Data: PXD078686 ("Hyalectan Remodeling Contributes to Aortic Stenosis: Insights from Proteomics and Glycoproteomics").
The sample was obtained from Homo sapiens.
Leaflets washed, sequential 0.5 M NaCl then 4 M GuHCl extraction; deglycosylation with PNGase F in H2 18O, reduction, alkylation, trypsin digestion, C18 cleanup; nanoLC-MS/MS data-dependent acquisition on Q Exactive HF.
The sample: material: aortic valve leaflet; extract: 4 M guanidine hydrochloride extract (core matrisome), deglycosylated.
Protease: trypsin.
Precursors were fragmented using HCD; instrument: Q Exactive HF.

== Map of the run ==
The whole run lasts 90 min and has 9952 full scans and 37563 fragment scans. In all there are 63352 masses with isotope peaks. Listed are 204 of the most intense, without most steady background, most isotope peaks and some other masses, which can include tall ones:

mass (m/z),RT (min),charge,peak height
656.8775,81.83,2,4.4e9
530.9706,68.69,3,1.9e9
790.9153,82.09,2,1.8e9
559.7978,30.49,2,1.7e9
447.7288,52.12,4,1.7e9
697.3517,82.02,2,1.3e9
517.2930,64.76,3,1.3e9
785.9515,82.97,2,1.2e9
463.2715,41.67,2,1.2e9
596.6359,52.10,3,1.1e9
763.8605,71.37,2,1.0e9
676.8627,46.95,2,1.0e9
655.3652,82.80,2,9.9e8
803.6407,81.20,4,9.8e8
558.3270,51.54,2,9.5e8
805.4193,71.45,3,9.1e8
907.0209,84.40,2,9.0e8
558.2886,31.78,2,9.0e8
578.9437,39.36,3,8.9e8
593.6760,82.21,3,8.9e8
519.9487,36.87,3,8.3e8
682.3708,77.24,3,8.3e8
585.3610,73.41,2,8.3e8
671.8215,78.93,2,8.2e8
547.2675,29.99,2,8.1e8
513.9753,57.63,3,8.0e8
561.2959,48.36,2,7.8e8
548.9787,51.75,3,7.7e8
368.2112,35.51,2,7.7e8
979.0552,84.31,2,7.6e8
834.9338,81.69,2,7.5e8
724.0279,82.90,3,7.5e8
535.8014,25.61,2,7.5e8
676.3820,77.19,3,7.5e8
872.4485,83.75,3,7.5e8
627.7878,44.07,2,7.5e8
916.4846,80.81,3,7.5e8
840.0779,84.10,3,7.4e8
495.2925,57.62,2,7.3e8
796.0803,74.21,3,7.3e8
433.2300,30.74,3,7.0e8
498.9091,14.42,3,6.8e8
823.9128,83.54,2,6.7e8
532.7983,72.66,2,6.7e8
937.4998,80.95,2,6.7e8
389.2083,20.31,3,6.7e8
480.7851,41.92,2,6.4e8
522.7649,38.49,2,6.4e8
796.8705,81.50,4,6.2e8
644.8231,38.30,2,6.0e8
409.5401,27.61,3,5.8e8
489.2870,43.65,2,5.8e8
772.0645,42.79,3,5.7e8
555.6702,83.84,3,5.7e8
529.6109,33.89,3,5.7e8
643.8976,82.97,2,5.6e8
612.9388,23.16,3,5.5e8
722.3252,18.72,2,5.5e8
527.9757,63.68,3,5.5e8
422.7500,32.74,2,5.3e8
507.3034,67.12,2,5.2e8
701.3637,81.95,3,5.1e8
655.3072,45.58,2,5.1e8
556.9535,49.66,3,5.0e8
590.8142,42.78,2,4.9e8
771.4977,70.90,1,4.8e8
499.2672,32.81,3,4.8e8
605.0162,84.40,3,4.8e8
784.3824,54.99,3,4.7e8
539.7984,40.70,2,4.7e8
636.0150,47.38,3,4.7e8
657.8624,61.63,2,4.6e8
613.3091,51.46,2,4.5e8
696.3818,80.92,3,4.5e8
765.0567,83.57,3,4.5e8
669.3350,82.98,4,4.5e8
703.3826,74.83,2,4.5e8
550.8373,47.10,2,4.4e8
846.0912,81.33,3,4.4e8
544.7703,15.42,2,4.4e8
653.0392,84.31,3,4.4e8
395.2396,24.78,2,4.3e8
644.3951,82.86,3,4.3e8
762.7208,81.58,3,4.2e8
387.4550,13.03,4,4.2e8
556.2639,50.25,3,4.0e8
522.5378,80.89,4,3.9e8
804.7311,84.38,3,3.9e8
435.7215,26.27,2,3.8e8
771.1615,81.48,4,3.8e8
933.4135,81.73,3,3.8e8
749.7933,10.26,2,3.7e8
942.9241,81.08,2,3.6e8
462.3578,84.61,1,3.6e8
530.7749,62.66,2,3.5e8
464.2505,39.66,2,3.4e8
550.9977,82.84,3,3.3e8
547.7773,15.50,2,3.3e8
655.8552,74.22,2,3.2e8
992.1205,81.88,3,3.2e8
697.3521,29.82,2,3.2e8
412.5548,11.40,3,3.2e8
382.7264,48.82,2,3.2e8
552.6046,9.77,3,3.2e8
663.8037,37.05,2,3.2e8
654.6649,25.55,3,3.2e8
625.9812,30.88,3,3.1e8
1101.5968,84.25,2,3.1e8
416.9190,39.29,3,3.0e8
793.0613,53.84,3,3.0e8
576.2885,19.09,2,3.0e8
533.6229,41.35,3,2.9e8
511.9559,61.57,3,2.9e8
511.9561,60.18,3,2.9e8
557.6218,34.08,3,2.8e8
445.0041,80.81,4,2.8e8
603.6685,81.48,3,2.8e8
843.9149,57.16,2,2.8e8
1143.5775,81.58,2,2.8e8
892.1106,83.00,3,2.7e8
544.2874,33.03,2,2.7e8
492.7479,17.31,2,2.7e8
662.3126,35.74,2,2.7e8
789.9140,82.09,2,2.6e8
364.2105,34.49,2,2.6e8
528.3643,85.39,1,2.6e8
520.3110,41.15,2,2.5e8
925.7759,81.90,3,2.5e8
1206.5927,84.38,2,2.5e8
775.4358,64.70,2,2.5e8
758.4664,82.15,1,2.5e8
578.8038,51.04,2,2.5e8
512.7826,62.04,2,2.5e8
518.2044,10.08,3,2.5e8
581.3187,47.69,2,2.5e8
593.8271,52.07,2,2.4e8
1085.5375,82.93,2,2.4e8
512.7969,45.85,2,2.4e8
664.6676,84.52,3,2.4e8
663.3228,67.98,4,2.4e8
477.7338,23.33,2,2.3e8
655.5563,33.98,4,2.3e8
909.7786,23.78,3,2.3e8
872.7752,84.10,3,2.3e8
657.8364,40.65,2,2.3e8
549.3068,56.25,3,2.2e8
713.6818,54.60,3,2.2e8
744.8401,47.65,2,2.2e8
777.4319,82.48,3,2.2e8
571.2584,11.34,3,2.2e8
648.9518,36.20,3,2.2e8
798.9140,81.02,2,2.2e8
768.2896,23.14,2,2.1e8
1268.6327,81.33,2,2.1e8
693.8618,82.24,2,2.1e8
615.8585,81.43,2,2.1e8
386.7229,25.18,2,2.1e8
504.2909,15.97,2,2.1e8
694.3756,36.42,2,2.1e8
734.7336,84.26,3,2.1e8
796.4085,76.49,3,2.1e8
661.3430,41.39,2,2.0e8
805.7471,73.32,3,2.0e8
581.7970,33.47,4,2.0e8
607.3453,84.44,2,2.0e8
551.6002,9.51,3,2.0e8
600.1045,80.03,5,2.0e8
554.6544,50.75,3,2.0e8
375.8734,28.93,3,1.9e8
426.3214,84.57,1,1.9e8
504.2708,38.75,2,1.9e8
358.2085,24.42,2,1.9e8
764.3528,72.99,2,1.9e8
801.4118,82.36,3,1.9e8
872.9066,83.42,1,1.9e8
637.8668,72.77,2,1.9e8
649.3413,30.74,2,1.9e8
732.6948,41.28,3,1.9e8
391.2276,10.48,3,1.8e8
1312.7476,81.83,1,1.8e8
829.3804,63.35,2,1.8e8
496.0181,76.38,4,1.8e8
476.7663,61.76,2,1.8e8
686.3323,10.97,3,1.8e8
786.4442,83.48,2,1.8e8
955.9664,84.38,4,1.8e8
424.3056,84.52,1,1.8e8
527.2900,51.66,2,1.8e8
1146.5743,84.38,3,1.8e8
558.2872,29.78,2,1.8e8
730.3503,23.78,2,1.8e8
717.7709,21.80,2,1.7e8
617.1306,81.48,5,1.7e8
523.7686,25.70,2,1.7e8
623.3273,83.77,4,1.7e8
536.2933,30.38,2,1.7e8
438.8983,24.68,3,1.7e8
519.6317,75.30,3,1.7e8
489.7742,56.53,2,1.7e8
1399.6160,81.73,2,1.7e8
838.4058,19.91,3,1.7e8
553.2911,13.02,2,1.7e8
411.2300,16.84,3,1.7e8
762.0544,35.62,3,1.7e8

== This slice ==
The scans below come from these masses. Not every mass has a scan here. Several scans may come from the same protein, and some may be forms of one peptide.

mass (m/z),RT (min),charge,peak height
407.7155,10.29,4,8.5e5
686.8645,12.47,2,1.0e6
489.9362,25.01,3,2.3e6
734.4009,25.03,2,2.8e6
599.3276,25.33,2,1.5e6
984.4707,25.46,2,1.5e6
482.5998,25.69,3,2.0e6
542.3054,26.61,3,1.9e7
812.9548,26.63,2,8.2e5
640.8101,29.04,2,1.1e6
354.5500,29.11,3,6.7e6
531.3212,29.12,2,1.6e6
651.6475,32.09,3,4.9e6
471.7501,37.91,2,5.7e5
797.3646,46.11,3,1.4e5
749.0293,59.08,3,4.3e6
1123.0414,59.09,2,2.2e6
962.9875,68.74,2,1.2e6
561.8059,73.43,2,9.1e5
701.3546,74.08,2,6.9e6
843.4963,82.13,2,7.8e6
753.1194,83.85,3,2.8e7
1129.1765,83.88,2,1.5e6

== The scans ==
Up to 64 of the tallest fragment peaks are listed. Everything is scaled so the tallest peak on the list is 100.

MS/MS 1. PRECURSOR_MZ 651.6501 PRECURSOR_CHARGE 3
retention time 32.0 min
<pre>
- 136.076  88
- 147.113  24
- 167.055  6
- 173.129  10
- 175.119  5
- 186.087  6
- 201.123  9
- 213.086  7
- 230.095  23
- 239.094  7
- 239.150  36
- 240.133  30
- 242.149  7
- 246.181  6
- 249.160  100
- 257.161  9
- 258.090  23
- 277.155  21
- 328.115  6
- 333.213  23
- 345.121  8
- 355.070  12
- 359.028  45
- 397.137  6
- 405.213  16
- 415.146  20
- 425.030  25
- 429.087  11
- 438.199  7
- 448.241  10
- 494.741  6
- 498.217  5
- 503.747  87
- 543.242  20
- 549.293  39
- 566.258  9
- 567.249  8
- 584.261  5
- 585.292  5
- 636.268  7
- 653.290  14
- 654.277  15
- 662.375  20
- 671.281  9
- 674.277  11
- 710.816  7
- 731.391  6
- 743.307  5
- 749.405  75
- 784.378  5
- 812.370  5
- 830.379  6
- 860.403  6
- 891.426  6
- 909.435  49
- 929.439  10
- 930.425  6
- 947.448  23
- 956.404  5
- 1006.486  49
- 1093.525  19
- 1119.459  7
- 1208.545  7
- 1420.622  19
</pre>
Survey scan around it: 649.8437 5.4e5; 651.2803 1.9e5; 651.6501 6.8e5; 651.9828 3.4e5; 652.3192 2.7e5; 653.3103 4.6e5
Identified fragments:
mz,ion
136.076,Imm-Y
147.113,y1
173.129,int. SI-28
201.123,int. SI
213.086,int. PD
230.095,int. PC(cam)-28
242.149,int. IQ
246.181,y2
249.160,a2
257.161,int. QK
258.090,int. PC(cam)
277.155,b2
328.115,int. PDN(deam)
333.213,y3
345.121,int. SPC(cam)
405.213,b3
415.146,int. PDN(deam)S
448.241,y4
494.741,y9-18^2
503.747,y9^2
549.293,y5
653.290,y12-18^2
662.375,y6
674.277,int. PC(cam)SITD
710.816,y13^2
731.391,y7-18
749.405,y7
830.379,y15-17^2
891.426,y8-18
909.435,y8
929.439,b8-18
930.425,b8-17
947.448,b8
1006.486,y9
1093.525,y10
1208.545,y11
1420.622,y13
Best hit: YIQKPDN(deam)SPC(cam)SITDSVK
Confidence in the match: 95%
Next best: none in contention

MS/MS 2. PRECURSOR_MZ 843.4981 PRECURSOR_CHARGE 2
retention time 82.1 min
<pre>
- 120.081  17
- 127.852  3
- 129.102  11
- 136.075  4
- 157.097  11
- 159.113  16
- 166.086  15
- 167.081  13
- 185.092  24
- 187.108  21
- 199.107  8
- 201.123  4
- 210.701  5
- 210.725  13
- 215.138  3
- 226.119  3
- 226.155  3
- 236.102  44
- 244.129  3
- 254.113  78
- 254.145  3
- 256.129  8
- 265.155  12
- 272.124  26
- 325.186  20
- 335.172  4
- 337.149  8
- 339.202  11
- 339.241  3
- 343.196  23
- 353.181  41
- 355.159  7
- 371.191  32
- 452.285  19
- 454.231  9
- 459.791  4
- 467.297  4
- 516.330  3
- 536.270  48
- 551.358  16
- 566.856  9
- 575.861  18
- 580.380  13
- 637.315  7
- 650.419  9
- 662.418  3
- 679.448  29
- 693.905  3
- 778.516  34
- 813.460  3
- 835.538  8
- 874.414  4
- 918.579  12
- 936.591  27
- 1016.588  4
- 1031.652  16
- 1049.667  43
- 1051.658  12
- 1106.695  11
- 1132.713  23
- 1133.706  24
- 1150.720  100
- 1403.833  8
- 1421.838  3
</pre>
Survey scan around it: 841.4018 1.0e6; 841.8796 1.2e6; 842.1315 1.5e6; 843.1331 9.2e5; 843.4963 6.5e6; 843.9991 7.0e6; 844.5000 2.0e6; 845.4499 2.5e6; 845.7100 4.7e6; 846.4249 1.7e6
Identified fragments:
mz,ion
120.081,Imm-F
129.102,int. VG-28
157.097,int. VG
159.113,int. SV-28
166.086,y1
167.081,int. PS-18
185.092,int. PS
187.108,int. SV
199.107,int. TP
215.138,int. TL
226.155,b2
254.113,int. PSS-18
265.155,y2
272.124,int. PSS
339.202,int. PLQ
339.241,b3
371.191,int. PSSV
452.285,int. PLQL
459.791,b9-18^2
467.297,b4
516.330,b10-18^2
536.270,y5
551.358,int. PLQLV
566.856,b11-18^2
575.861,b11^2
580.380,b5
637.315,y6
650.419,int. PLQLVV
662.418,b6-17
679.448,b6
778.516,b7
835.538,b8
918.579,b9-18
936.591,b9
1031.652,b10-18
1049.667,b10
1132.713,b11-18
1150.720,b11
1403.833,b14-18
1421.838,b14
Best hit: KPLQLVVGTLTPSSVF
Confidence in the match: 99%
Next best: none in contention

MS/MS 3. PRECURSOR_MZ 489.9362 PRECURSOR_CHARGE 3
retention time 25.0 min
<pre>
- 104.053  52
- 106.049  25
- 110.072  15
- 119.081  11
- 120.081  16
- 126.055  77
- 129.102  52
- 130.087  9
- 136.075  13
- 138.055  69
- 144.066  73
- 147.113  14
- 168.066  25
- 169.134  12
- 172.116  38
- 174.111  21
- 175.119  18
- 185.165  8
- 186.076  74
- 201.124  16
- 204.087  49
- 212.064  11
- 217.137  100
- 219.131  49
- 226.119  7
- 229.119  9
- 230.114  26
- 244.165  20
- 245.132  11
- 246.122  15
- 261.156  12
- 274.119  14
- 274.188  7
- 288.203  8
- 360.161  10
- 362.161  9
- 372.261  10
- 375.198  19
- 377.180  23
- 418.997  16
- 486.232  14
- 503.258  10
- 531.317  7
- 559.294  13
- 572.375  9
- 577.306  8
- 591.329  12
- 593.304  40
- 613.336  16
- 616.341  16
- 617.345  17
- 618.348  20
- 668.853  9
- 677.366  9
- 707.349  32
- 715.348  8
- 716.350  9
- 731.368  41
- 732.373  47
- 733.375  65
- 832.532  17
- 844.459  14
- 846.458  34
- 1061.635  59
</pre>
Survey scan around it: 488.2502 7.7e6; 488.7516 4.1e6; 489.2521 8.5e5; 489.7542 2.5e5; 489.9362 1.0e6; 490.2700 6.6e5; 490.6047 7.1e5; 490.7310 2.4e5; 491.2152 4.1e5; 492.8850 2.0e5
Identified fragments:
mz,ion
120.081,Imm-F
129.102,y1-18
130.087,y1-17
138.055,HexNAc fragment
144.066,HexNAc fragment
147.113,y1
168.066,HexNAc-2H2O
186.076,HexNAc-H2O
204.087,HexNAc
230.114,b2
244.165,y2
360.161,b3-17
372.261,y3
377.180,b3
531.317,Y0^2
559.294,b5-18
572.375,y5
577.306,b5
832.532,y7
1061.635,Y0
Best hit: TQFISLKPK with O-linked sugar of composition HexNAc2 (+406.159 Da) (unlocalised)
Confidence in the match: 90%
Next best: none in contention

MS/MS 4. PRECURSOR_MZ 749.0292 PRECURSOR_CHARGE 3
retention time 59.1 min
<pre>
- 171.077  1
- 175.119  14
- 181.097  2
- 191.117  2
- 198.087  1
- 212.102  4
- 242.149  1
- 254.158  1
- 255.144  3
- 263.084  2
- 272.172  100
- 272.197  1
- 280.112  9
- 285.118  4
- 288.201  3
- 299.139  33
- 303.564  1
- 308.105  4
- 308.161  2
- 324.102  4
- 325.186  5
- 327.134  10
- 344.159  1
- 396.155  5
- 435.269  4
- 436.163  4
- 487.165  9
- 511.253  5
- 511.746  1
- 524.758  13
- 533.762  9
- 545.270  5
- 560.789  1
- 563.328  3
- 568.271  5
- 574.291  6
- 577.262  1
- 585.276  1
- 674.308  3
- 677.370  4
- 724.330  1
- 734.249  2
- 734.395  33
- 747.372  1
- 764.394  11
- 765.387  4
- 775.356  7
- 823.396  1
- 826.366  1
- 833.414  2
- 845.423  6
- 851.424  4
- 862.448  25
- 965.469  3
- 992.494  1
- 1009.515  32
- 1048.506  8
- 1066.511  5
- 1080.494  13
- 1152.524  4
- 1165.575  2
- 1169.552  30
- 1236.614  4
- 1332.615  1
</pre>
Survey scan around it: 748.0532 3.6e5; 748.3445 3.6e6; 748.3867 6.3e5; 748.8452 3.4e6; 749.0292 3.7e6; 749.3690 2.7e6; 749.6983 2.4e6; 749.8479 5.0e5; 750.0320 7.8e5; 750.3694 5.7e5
Identified fragments:
mz,ion
175.119,y1
212.102,b2
254.158,y2-18
255.144,y2-17
272.172,y2
308.161,b3-17
325.186,b3
511.253,b5
545.270,y5
568.271,b6
674.308,y6
747.372,b8-17
764.394,b8
775.356,y7
833.414,b9-18
851.424,b9
965.469,b10
1048.506,b11-18
1066.511,b11
1080.494,y10
1165.575,b12
1236.614,b13
Best hit: NPLGEGPVSNTVAFSTESADPR
Confidence in the match: 98%
Next best: none in contention

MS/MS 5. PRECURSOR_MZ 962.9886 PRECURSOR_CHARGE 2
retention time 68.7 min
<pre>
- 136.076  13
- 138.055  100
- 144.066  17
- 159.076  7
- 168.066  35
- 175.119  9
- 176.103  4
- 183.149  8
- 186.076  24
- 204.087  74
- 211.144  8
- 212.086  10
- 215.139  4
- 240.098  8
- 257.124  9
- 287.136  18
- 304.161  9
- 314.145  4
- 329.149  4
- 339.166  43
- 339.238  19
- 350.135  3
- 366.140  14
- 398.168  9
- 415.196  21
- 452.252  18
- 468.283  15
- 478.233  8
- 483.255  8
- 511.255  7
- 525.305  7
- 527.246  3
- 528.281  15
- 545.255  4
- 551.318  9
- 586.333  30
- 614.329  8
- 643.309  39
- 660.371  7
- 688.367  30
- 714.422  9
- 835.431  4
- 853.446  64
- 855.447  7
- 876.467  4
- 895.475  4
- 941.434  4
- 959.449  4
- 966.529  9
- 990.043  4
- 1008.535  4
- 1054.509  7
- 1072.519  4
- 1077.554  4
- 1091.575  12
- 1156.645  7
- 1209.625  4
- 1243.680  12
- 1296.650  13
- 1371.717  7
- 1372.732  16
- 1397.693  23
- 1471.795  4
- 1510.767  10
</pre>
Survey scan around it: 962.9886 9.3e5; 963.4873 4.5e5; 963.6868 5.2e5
Identified fragments:
mz,ion
136.076,Imm-Y
159.076,b2
287.136,b3
314.145,int. GQQ
329.149,y2
339.238,int. PIK
350.135,int. EGY
398.168,b4-17
415.196,b4
468.283,int. PIKE
478.233,int. KEGY
511.255,b5-17
525.305,int. PIKEG
528.281,b5
643.309,y5
688.367,int. PIKEGY
835.431,y7-18
853.446,y7
941.434,b9-18
959.449,b9
966.529,y8
1054.509,b10-18
1072.519,b10
1077.554,y9-17
1209.625,y10
1296.650,y11
1397.693,y12
1510.767,y13
Best hit: TGQQLTSDQLPIKEGYF
Confidence in the match: 99%
Next best: none in contention

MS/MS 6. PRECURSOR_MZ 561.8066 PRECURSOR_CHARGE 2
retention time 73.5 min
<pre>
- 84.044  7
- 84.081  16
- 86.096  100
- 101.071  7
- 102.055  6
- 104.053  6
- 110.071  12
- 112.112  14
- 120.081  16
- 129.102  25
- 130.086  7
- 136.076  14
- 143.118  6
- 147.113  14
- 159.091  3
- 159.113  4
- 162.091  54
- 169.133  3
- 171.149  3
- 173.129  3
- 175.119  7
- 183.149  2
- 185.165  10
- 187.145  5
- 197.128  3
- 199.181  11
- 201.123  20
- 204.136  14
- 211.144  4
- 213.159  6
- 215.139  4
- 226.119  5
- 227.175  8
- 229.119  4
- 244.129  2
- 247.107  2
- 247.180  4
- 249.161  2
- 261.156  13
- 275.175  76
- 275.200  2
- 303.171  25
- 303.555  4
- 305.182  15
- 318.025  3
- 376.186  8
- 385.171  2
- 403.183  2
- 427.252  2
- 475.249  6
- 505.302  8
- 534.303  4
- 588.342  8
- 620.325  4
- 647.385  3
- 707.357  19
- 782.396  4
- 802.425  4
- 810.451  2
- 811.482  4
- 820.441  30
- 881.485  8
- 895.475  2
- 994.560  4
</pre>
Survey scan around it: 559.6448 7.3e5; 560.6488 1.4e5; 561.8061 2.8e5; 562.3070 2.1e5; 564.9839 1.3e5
Identified fragments:
mz,ion
84.081,Imm-K-17
86.096,Imm-L/I
112.112,a1
129.102,y1-18
130.086,y1-17
136.076,Imm-Y
147.113,y1
173.129,int. LS-28
187.145,int. LT-28
197.128,int. LT-18
201.123,int. LS
204.136,y2
215.139,int. LT
275.175,a2
303.171,b2
305.182,y3
403.183,int. LSDS
505.302,y5
620.325,y6
707.357,y7
802.425,y8-18
820.441,y8
Best hit: (+26)-IYLSDSLTGK
Confidence in the match: 85%
Next best: none in contention

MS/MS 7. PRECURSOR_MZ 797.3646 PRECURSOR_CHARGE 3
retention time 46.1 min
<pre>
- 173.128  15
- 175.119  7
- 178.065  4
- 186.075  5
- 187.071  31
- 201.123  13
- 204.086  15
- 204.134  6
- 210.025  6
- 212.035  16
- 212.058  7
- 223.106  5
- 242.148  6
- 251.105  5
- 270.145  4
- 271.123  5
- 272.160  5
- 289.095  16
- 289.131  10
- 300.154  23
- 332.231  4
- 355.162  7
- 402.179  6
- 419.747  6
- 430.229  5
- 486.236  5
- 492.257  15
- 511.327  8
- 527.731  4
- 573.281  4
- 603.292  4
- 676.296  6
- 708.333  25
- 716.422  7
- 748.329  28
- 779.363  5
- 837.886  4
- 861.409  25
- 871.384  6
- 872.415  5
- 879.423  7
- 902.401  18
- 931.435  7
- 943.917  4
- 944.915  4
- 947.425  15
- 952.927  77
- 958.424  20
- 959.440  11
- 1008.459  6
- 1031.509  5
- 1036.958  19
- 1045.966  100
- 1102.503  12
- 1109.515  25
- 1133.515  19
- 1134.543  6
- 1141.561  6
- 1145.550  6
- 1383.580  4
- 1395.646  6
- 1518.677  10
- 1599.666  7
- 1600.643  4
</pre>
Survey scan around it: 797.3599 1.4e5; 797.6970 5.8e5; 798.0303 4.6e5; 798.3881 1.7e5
Identified fragments:
mz,ion
187.071,b2
204.134,y2
223.106,int. SY-28
251.105,int. SY
272.160,a3
289.131,int. C(cam)K
300.154,b3
332.231,y3
486.236,b4
492.257,y4
573.281,int. WTER
603.292,y5-18
708.333,y6
837.886,y14^2
871.384,y7
872.415,b7
902.401,y15^2
943.917,y16-18^2
952.927,y16^2
958.424,y8
1036.958,y17-18^2
1045.966,y17^2
1102.503,y18^2
1518.677,y13
Best hit: DAIWTERPFNSDSYSEC(cam)KGK
Confidence in the match: 99%
Next best: none in contention

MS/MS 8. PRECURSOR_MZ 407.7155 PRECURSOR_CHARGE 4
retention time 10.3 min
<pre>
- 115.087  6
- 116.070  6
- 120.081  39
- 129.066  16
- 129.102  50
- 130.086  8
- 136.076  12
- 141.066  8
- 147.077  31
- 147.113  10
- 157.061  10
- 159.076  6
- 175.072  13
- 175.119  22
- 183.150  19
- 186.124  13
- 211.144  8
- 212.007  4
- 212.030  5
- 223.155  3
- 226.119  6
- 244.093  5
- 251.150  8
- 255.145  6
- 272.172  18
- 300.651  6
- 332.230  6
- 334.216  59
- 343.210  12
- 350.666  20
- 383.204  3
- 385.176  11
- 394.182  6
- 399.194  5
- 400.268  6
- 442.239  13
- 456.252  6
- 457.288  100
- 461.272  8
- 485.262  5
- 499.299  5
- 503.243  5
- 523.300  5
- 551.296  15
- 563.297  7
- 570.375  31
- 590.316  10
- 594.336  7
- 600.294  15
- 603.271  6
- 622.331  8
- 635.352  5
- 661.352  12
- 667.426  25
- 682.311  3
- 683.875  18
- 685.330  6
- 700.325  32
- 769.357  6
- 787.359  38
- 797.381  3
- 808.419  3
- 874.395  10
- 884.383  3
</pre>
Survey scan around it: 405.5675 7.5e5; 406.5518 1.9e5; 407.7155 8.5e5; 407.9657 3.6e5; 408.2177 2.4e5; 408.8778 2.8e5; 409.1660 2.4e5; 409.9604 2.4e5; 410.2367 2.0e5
Identified fragments:
mz,ion
147.077,a2
157.061,b2-18
175.072,b2
175.119,y1
183.150,int. PL-28
186.124,int. GK
211.144,int. PL
244.093,b3-18
255.145,y2-17
272.172,y2
334.216,y6^2
400.268,y3
442.239,int. SPTR
456.252,y12^3
457.288,y4
485.262,y13^3
570.375,y5
635.352,y11^2
667.426,y6
683.875,y12^2
700.325,int. PTRETD
Best hit: SSSPTRETDPLGKPR
Confidence in the match: 99%
Next best: none in contention

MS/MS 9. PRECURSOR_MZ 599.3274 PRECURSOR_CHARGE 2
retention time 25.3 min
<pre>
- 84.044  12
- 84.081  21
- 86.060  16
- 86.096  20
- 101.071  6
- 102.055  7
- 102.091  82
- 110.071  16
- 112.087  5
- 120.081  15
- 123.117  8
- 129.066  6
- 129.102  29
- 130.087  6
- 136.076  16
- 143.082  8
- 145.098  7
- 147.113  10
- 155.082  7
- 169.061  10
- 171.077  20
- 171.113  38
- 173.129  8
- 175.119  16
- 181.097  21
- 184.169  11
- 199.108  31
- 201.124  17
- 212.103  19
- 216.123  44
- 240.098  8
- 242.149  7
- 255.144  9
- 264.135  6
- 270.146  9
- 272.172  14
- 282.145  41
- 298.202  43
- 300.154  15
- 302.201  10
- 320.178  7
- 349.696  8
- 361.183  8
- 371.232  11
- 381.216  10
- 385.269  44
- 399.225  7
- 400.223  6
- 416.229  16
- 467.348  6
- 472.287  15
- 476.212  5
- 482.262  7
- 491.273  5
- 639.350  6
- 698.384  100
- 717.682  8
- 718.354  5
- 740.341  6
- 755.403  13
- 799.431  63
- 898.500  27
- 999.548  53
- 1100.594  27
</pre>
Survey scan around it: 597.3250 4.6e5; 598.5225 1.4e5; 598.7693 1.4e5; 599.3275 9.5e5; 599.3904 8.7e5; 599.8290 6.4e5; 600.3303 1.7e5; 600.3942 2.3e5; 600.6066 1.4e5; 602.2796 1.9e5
Identified fragments:
mz,ion
84.044,Imm-E-18
102.055,Imm-E
112.087,Imm-R-17
171.113,a2
173.129,int. TV-28
175.119,y1
181.097,b2-18
199.108,b2
201.124,int. TV
255.144,y2-17
272.172,y2
282.145,b3-18
300.154,b3
349.696,y6^2
371.232,a4
381.216,b4-18
399.225,b4
400.223,y7^2
472.287,y4
482.262,b5-18
491.273,y9-18^2
698.384,y6
799.431,y7
898.500,y8
999.548,y9
1100.594,y10
Best hit: PTTVTPETVPR
Confidence in the match: 99%
Next best: none in contention

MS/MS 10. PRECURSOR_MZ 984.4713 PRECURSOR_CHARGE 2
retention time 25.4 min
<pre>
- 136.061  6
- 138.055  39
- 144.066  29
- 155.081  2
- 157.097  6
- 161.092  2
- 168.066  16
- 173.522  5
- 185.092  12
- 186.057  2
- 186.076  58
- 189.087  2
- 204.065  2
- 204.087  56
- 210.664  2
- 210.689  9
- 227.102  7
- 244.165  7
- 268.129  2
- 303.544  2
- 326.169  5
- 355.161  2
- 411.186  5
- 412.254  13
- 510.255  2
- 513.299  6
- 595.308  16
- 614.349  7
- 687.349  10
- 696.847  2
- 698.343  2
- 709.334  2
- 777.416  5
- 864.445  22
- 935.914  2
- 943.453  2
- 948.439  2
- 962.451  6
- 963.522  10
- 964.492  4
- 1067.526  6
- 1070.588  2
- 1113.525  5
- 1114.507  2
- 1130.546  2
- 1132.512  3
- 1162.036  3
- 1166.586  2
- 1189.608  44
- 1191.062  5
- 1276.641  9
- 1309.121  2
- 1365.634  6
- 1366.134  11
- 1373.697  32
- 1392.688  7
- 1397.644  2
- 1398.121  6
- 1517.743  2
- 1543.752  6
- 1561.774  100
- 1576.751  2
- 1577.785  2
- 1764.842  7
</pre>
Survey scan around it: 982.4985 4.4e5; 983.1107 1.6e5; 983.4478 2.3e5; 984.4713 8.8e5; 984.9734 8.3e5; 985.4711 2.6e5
Identified fragments:
mz,ion
138.055,HexNAc fragment
144.066,HexNAc fragment
157.097,int. SP-28
161.092,a2
168.066,HexNAc-2H2O
185.092,int. SP
186.076,HexNAc-H2O
189.087,b2
204.087,HexNAc
227.102,int. PE
244.165,y2
268.129,b3-18
326.169,int. PEV
355.161,b4-18
411.186,int. PSPE
412.254,y4
510.255,int. PSPEV
513.299,y5
595.308,y11^2
614.349,y6
687.349,y13^2
698.343,b7
777.416,y7
864.445,y8
948.439,b9
963.522,y9
1132.512,b11-18
1189.608,y11
1276.641,y12
1373.697,y13
1397.644,b14-18
1561.774,Y0
1764.842,Y1
Best hit: TSPSPEVSYTTPAPK with O-linked sugar of composition HexNAc2 (+406.159 Da) (unlocalised)
Confidence in the match: 90%
Next best: none in contention

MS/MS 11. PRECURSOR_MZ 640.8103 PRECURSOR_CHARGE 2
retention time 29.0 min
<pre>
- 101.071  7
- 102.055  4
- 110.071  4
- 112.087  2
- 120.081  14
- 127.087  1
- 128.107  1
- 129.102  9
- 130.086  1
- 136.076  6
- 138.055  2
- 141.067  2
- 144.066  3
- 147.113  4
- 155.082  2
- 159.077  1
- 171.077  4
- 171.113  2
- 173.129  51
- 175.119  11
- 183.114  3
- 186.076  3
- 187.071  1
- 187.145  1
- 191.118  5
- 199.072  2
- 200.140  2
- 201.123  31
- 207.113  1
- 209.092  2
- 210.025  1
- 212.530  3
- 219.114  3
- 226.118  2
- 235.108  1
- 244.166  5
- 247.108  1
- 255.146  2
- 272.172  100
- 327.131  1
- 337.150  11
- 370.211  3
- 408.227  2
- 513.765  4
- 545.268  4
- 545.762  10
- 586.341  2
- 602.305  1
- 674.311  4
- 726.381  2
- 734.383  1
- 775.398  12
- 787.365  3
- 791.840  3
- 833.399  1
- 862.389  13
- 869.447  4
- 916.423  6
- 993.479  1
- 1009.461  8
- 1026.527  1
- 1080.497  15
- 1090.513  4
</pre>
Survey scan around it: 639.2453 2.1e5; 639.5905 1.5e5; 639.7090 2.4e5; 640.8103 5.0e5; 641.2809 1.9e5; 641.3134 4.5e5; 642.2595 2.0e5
Relative to scan 4, this peptide measures about 964.46 Da lighter. Recurring here: scan 4's y1, y2, y5, y6 and y10.
Identified fragments:
mz,ion
102.055,Imm-E
112.087,Imm-R-17
120.081,Imm-F
141.067,int. SA-18
159.077,int. SA
171.113,int. VA
173.129,a2
175.119,y1
183.114,b2-18
187.071,int. AD
191.118,int. AF-28
201.123,b2
207.113,int. FS-28
219.114,int. AF
235.108,int. FS
244.166,a3
255.146,y2-17
272.172,y2
545.268,y5
674.311,y6
862.389,y8
1080.497,y10
Best hit: TVAFSTESADPR
Confidence in the match: 99%
Next best: none in contention

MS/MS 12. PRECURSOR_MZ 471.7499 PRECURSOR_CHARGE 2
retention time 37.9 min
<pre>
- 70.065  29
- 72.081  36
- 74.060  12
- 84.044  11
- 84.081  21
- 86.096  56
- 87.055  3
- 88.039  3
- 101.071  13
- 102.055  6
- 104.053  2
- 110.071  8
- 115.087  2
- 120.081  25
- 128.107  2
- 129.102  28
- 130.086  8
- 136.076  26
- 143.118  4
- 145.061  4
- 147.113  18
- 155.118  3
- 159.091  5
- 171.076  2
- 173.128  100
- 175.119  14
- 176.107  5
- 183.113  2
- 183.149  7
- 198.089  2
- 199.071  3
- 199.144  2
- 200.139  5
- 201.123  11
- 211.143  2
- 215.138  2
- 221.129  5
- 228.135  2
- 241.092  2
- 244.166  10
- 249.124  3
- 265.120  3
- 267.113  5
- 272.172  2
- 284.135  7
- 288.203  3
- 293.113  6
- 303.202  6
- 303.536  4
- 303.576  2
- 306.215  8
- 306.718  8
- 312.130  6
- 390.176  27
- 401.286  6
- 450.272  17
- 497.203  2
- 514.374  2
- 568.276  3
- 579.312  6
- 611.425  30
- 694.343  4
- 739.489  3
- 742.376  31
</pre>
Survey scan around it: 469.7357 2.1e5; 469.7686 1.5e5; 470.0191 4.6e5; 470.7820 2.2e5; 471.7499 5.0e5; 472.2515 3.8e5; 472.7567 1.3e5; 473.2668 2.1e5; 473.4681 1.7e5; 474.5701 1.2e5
Identified fragments:
mz,ion
72.081,Imm-V
74.060,a1
84.044,Imm-E-18
84.081,Imm-K-17
102.055,Imm-E
120.081,Imm-F
129.102,y1-18
130.086,y1-17
136.076,Imm-Y
147.113,y1
173.128,a2
183.113,b2-18
201.123,b2
265.120,int. YE-28
293.113,int. YE
303.202,y3
450.272,y4
497.203,int. YEFG
579.312,y5
742.376,y6
Best hit: TVYEFGVK
Confidence in the match: 99%
Next best: none in contention

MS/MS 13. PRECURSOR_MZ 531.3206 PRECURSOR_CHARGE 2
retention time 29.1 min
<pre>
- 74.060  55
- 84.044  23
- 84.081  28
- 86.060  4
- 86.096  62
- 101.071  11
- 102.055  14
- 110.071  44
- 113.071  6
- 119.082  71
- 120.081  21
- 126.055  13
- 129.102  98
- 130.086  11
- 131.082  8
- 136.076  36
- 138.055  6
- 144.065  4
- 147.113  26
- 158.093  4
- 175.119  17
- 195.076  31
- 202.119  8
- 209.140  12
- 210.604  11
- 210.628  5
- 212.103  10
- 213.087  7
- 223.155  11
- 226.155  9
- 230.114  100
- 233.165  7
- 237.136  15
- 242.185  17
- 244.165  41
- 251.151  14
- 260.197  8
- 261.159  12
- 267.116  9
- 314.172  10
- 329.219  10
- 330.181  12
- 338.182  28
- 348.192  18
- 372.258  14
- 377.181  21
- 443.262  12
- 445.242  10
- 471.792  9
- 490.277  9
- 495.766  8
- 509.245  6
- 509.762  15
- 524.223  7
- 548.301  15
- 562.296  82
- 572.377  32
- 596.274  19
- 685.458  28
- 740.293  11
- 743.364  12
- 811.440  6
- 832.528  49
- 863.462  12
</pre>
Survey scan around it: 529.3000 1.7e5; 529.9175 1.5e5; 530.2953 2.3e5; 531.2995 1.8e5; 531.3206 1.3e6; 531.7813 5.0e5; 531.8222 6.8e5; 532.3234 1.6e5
Identified fragments:
mz,ion
74.060,a1
84.044,Imm-Q-17
84.081,Imm-K-17
86.096,Imm-L/I
101.071,Imm-Q
120.081,Imm-F
129.102,y1-18
130.086,y1-17
147.113,y1
202.119,a2
212.103,b2-18
213.087,b2-17
226.155,y2-18
230.114,b2
244.165,y2
329.219,int. SLK
330.181,int. FIS-18
348.192,int. FIS
372.258,y3
377.181,b3
471.792,y8-18^2
572.377,y5
685.458,y6
832.528,y7
Best hit: TQFISLKPK
Confidence in the match: 99%
Next best: none in contention

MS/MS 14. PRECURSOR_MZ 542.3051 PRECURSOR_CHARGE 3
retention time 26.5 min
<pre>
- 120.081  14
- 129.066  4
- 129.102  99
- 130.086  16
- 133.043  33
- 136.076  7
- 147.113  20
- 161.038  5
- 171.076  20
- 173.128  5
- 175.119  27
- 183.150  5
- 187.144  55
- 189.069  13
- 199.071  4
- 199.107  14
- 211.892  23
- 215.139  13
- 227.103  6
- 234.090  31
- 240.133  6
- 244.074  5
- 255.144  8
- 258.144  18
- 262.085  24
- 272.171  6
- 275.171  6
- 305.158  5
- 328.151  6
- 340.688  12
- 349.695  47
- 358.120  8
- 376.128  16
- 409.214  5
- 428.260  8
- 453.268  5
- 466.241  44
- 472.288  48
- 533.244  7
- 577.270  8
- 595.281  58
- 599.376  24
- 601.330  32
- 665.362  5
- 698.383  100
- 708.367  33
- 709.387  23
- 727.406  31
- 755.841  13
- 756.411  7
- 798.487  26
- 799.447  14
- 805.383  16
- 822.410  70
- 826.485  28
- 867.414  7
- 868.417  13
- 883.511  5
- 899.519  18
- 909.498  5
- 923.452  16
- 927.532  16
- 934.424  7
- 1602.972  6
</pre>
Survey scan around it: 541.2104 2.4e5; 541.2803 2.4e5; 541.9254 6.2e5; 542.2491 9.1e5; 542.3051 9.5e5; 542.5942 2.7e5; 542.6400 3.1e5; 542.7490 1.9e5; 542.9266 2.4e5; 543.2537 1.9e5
Compared with scan 9, the neutral mass is about 427.25 Da heavier. The peaks in common include that scan's y1, y2, y4, y6 and y6^2. Shifted by that mass: scan 9's b3 to 727.406 (b7 here), b4 to 826.485 (b8 here).
Identified fragments:
mz,ion
173.128,a2
175.119,y1
255.144,y2-17
272.171,y2
328.151,int. TPE
340.688,y6-18^2
349.695,y6^2
428.260,b4
472.288,y4
601.330,y5
698.383,y6
727.406,b7
756.411,y14^2
798.487,a8
826.485,b8
927.532,b9
Best hit: ISARPTTVTPETVPR
Confidence in the match: 99%
Next best: none in contention

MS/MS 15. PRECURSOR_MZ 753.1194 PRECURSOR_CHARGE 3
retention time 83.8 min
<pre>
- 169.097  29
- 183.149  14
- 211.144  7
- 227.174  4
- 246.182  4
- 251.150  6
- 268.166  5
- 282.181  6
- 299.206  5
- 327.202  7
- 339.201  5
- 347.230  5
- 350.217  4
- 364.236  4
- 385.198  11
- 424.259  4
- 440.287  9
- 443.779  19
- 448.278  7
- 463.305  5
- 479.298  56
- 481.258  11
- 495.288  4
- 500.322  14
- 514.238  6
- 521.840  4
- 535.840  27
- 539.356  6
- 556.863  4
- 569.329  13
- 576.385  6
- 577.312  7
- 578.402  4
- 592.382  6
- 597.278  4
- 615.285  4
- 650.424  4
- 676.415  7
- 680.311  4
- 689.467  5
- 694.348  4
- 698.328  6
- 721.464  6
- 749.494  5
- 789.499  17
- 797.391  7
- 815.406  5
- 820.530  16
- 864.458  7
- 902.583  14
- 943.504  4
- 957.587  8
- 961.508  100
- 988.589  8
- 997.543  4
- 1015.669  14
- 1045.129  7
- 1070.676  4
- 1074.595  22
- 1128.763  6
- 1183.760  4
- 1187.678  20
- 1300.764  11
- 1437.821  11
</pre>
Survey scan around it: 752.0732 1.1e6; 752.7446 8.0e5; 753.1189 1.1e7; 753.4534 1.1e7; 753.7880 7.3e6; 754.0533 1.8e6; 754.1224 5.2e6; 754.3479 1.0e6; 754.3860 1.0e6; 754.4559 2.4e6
Identified fragments:
mz,ion
169.097,b2
246.182,y2
268.166,int. PLG
282.181,b3
327.202,int. LGGV
339.201,b4
347.230,y3
350.217,int. LVH
364.236,int. HLI
448.278,y4
463.305,int. ILVH
479.298,b10^2
495.288,b6
535.840,b11^2
577.312,y5
592.382,b12^2
721.464,b8
820.530,b9
957.587,b10
1070.676,b11
1183.760,b12
Best hit: APLGGVILVHLIIPGLN(deam)ETTVK at M+2
Confidence in the match: 90%
Next best: none in contention

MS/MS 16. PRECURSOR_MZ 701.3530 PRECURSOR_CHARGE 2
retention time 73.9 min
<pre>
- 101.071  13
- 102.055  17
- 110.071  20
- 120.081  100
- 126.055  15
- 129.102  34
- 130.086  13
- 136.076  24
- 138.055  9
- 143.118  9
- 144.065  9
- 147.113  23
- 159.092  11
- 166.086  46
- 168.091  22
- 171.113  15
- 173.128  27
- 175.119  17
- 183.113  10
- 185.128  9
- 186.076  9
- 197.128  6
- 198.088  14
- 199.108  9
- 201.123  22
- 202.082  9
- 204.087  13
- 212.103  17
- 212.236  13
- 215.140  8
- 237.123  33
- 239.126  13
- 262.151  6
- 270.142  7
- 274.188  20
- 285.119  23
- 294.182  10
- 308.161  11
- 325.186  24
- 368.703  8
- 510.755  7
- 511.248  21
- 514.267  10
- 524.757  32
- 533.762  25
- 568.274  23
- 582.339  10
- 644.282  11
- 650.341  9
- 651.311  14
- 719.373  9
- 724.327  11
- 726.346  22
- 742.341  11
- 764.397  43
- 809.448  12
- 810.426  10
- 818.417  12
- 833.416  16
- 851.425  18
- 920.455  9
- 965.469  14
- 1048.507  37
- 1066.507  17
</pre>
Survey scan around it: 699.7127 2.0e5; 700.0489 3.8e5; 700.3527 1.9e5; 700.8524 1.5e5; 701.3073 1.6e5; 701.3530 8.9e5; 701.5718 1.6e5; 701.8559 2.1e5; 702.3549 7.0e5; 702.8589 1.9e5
Relative to scan 4, the neutral mass is about 843.37 Da lighter. Recurring here: that scan's b2, b3, b5, b6, b8, b9, b10 and b11. Shifted by that mass: scan 4's y10 to 237.123 (y2 here).
Identified fragments:
mz,ion
102.055,Imm-E
120.081,Imm-F
166.086,y1
212.103,b2
237.123,y2
308.161,b3-17
325.186,b3
511.248,b5
568.274,b6
719.373,y7-18
764.397,b8
833.416,b9-18
851.425,b9
965.469,b10
1048.507,b11-18
1066.507,b11
Best hit: NPLGEGPVSNTVAF
Confidence in the match: 98%
Next best: none in contention

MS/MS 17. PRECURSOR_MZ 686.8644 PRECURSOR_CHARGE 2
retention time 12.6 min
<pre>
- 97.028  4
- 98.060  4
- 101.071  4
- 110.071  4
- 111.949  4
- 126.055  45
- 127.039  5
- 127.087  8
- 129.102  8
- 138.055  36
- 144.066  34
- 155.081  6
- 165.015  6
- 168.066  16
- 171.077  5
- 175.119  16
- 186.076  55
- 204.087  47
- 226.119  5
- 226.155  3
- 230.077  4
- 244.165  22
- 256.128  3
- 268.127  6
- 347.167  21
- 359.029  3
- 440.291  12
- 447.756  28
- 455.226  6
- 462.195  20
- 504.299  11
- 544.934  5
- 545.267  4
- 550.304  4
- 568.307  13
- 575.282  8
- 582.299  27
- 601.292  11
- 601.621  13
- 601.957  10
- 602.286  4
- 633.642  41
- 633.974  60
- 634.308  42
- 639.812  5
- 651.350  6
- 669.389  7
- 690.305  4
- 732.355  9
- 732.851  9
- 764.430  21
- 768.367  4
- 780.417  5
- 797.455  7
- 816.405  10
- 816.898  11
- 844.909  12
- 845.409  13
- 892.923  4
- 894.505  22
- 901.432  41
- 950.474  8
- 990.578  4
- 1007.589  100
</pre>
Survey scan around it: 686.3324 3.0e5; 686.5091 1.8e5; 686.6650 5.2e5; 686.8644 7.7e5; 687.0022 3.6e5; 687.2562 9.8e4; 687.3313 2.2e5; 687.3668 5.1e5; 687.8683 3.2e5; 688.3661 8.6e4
Identified fragments:
mz,ion
101.071,Imm-Q
129.102,y1-18
138.055,HexNAc fragment
144.066,HexNAc fragment
168.066,HexNAc-2H2O
186.076,HexNAc-H2O
204.087,HexNAc
226.119,int. PQ
226.155,y2-18
244.165,y2
440.291,y4
447.756,y8^2
455.226,int. PQTQ
504.299,Y0^2
550.304,b5-18
568.307,b5
651.350,int. PQTQPV
669.389,y6
764.430,b7
780.417,y7-17
797.455,y7
894.505,y8
1007.589,Y0
Best hit: IPQT(O-HexNAc1Hex1)QPVPK
Confidence in the match: 90%
Next best: none in contention

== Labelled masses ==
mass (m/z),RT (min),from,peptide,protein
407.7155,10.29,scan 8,SSSPTRETDPLGKPR,ABI3BP
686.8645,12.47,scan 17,IPQT(O-HexNAc1Hex1)QPVPK,ABI3BP
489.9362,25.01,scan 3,"TQFISLKPK plus O-linked sugar of composition HexNAc2 (+406.159 Da), site not determined",ABI3BP
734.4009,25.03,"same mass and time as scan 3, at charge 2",TQFISLKPK with O-linked sugar of composition HexNAc2 (+406.159 Da) (unlocalised),ABI3BP
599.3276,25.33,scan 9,PTTVTPETVPR,ABI3BP
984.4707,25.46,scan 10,TSPSPEVSYTTPAPK + O-linked sugar of composition HexNAc2 (+406.159 Da) (site open),ABI3BP
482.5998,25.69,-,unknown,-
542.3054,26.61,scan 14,ISARPTTVTPETVPR,ABI3BP
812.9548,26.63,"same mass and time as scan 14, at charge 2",ISARPTTVTPETVPR,ABI3BP
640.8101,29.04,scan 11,TVAFSTESADPR,ABI3BP
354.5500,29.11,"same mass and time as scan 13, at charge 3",TQFISLKPK,ABI3BP
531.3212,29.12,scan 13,TQFISLKPK,ABI3BP
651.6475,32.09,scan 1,YIQKPDN(deam)SPC(cam)SITDSVK,ABI3BP
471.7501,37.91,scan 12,TVYEFGVK,ABI3BP
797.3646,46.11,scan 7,DAIWTERPFNSDSYSEC(cam)KGK,ABI3BP
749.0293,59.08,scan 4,NPLGEGPVSNTVAFSTESADPR,ABI3BP
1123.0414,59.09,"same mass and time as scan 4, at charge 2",NPLGEGPVSNTVAFSTESADPR,ABI3BP
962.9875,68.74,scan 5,TGQQLTSDQLPIKEGYF,ABI3BP
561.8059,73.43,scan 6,(+26)-IYLSDSLTGK,ABI3BP
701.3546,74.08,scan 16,NPLGEGPVSNTVAF,ABI3BP
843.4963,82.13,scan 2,KPLQLVVGTLTPSSVF,ABI3BP
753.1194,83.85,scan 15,APLGGVILVHLIIPGLN(deam)ETTVK at M+2,ABI3BP
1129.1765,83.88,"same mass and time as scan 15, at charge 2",APLGGVILVHLIIPGLN(deam)ETTVK at M+2,ABI3BP

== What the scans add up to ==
- Scans 1, 2, 3, 4, 5, 6, 7, 8, 9, 10, 11, 12, 13, 14, 15, 16 and 17: 16 peptides of Target of Nesh-SH3 (ABI3BP, Q7Z7G0). These scans cover residues 116-131, 188-195, 265-286, 323-337, 505-513, 545-553, 564-578, 776-790, 798-814, 908-929, 939-958, 982-991 and 1017-1033 of its 1068 residues.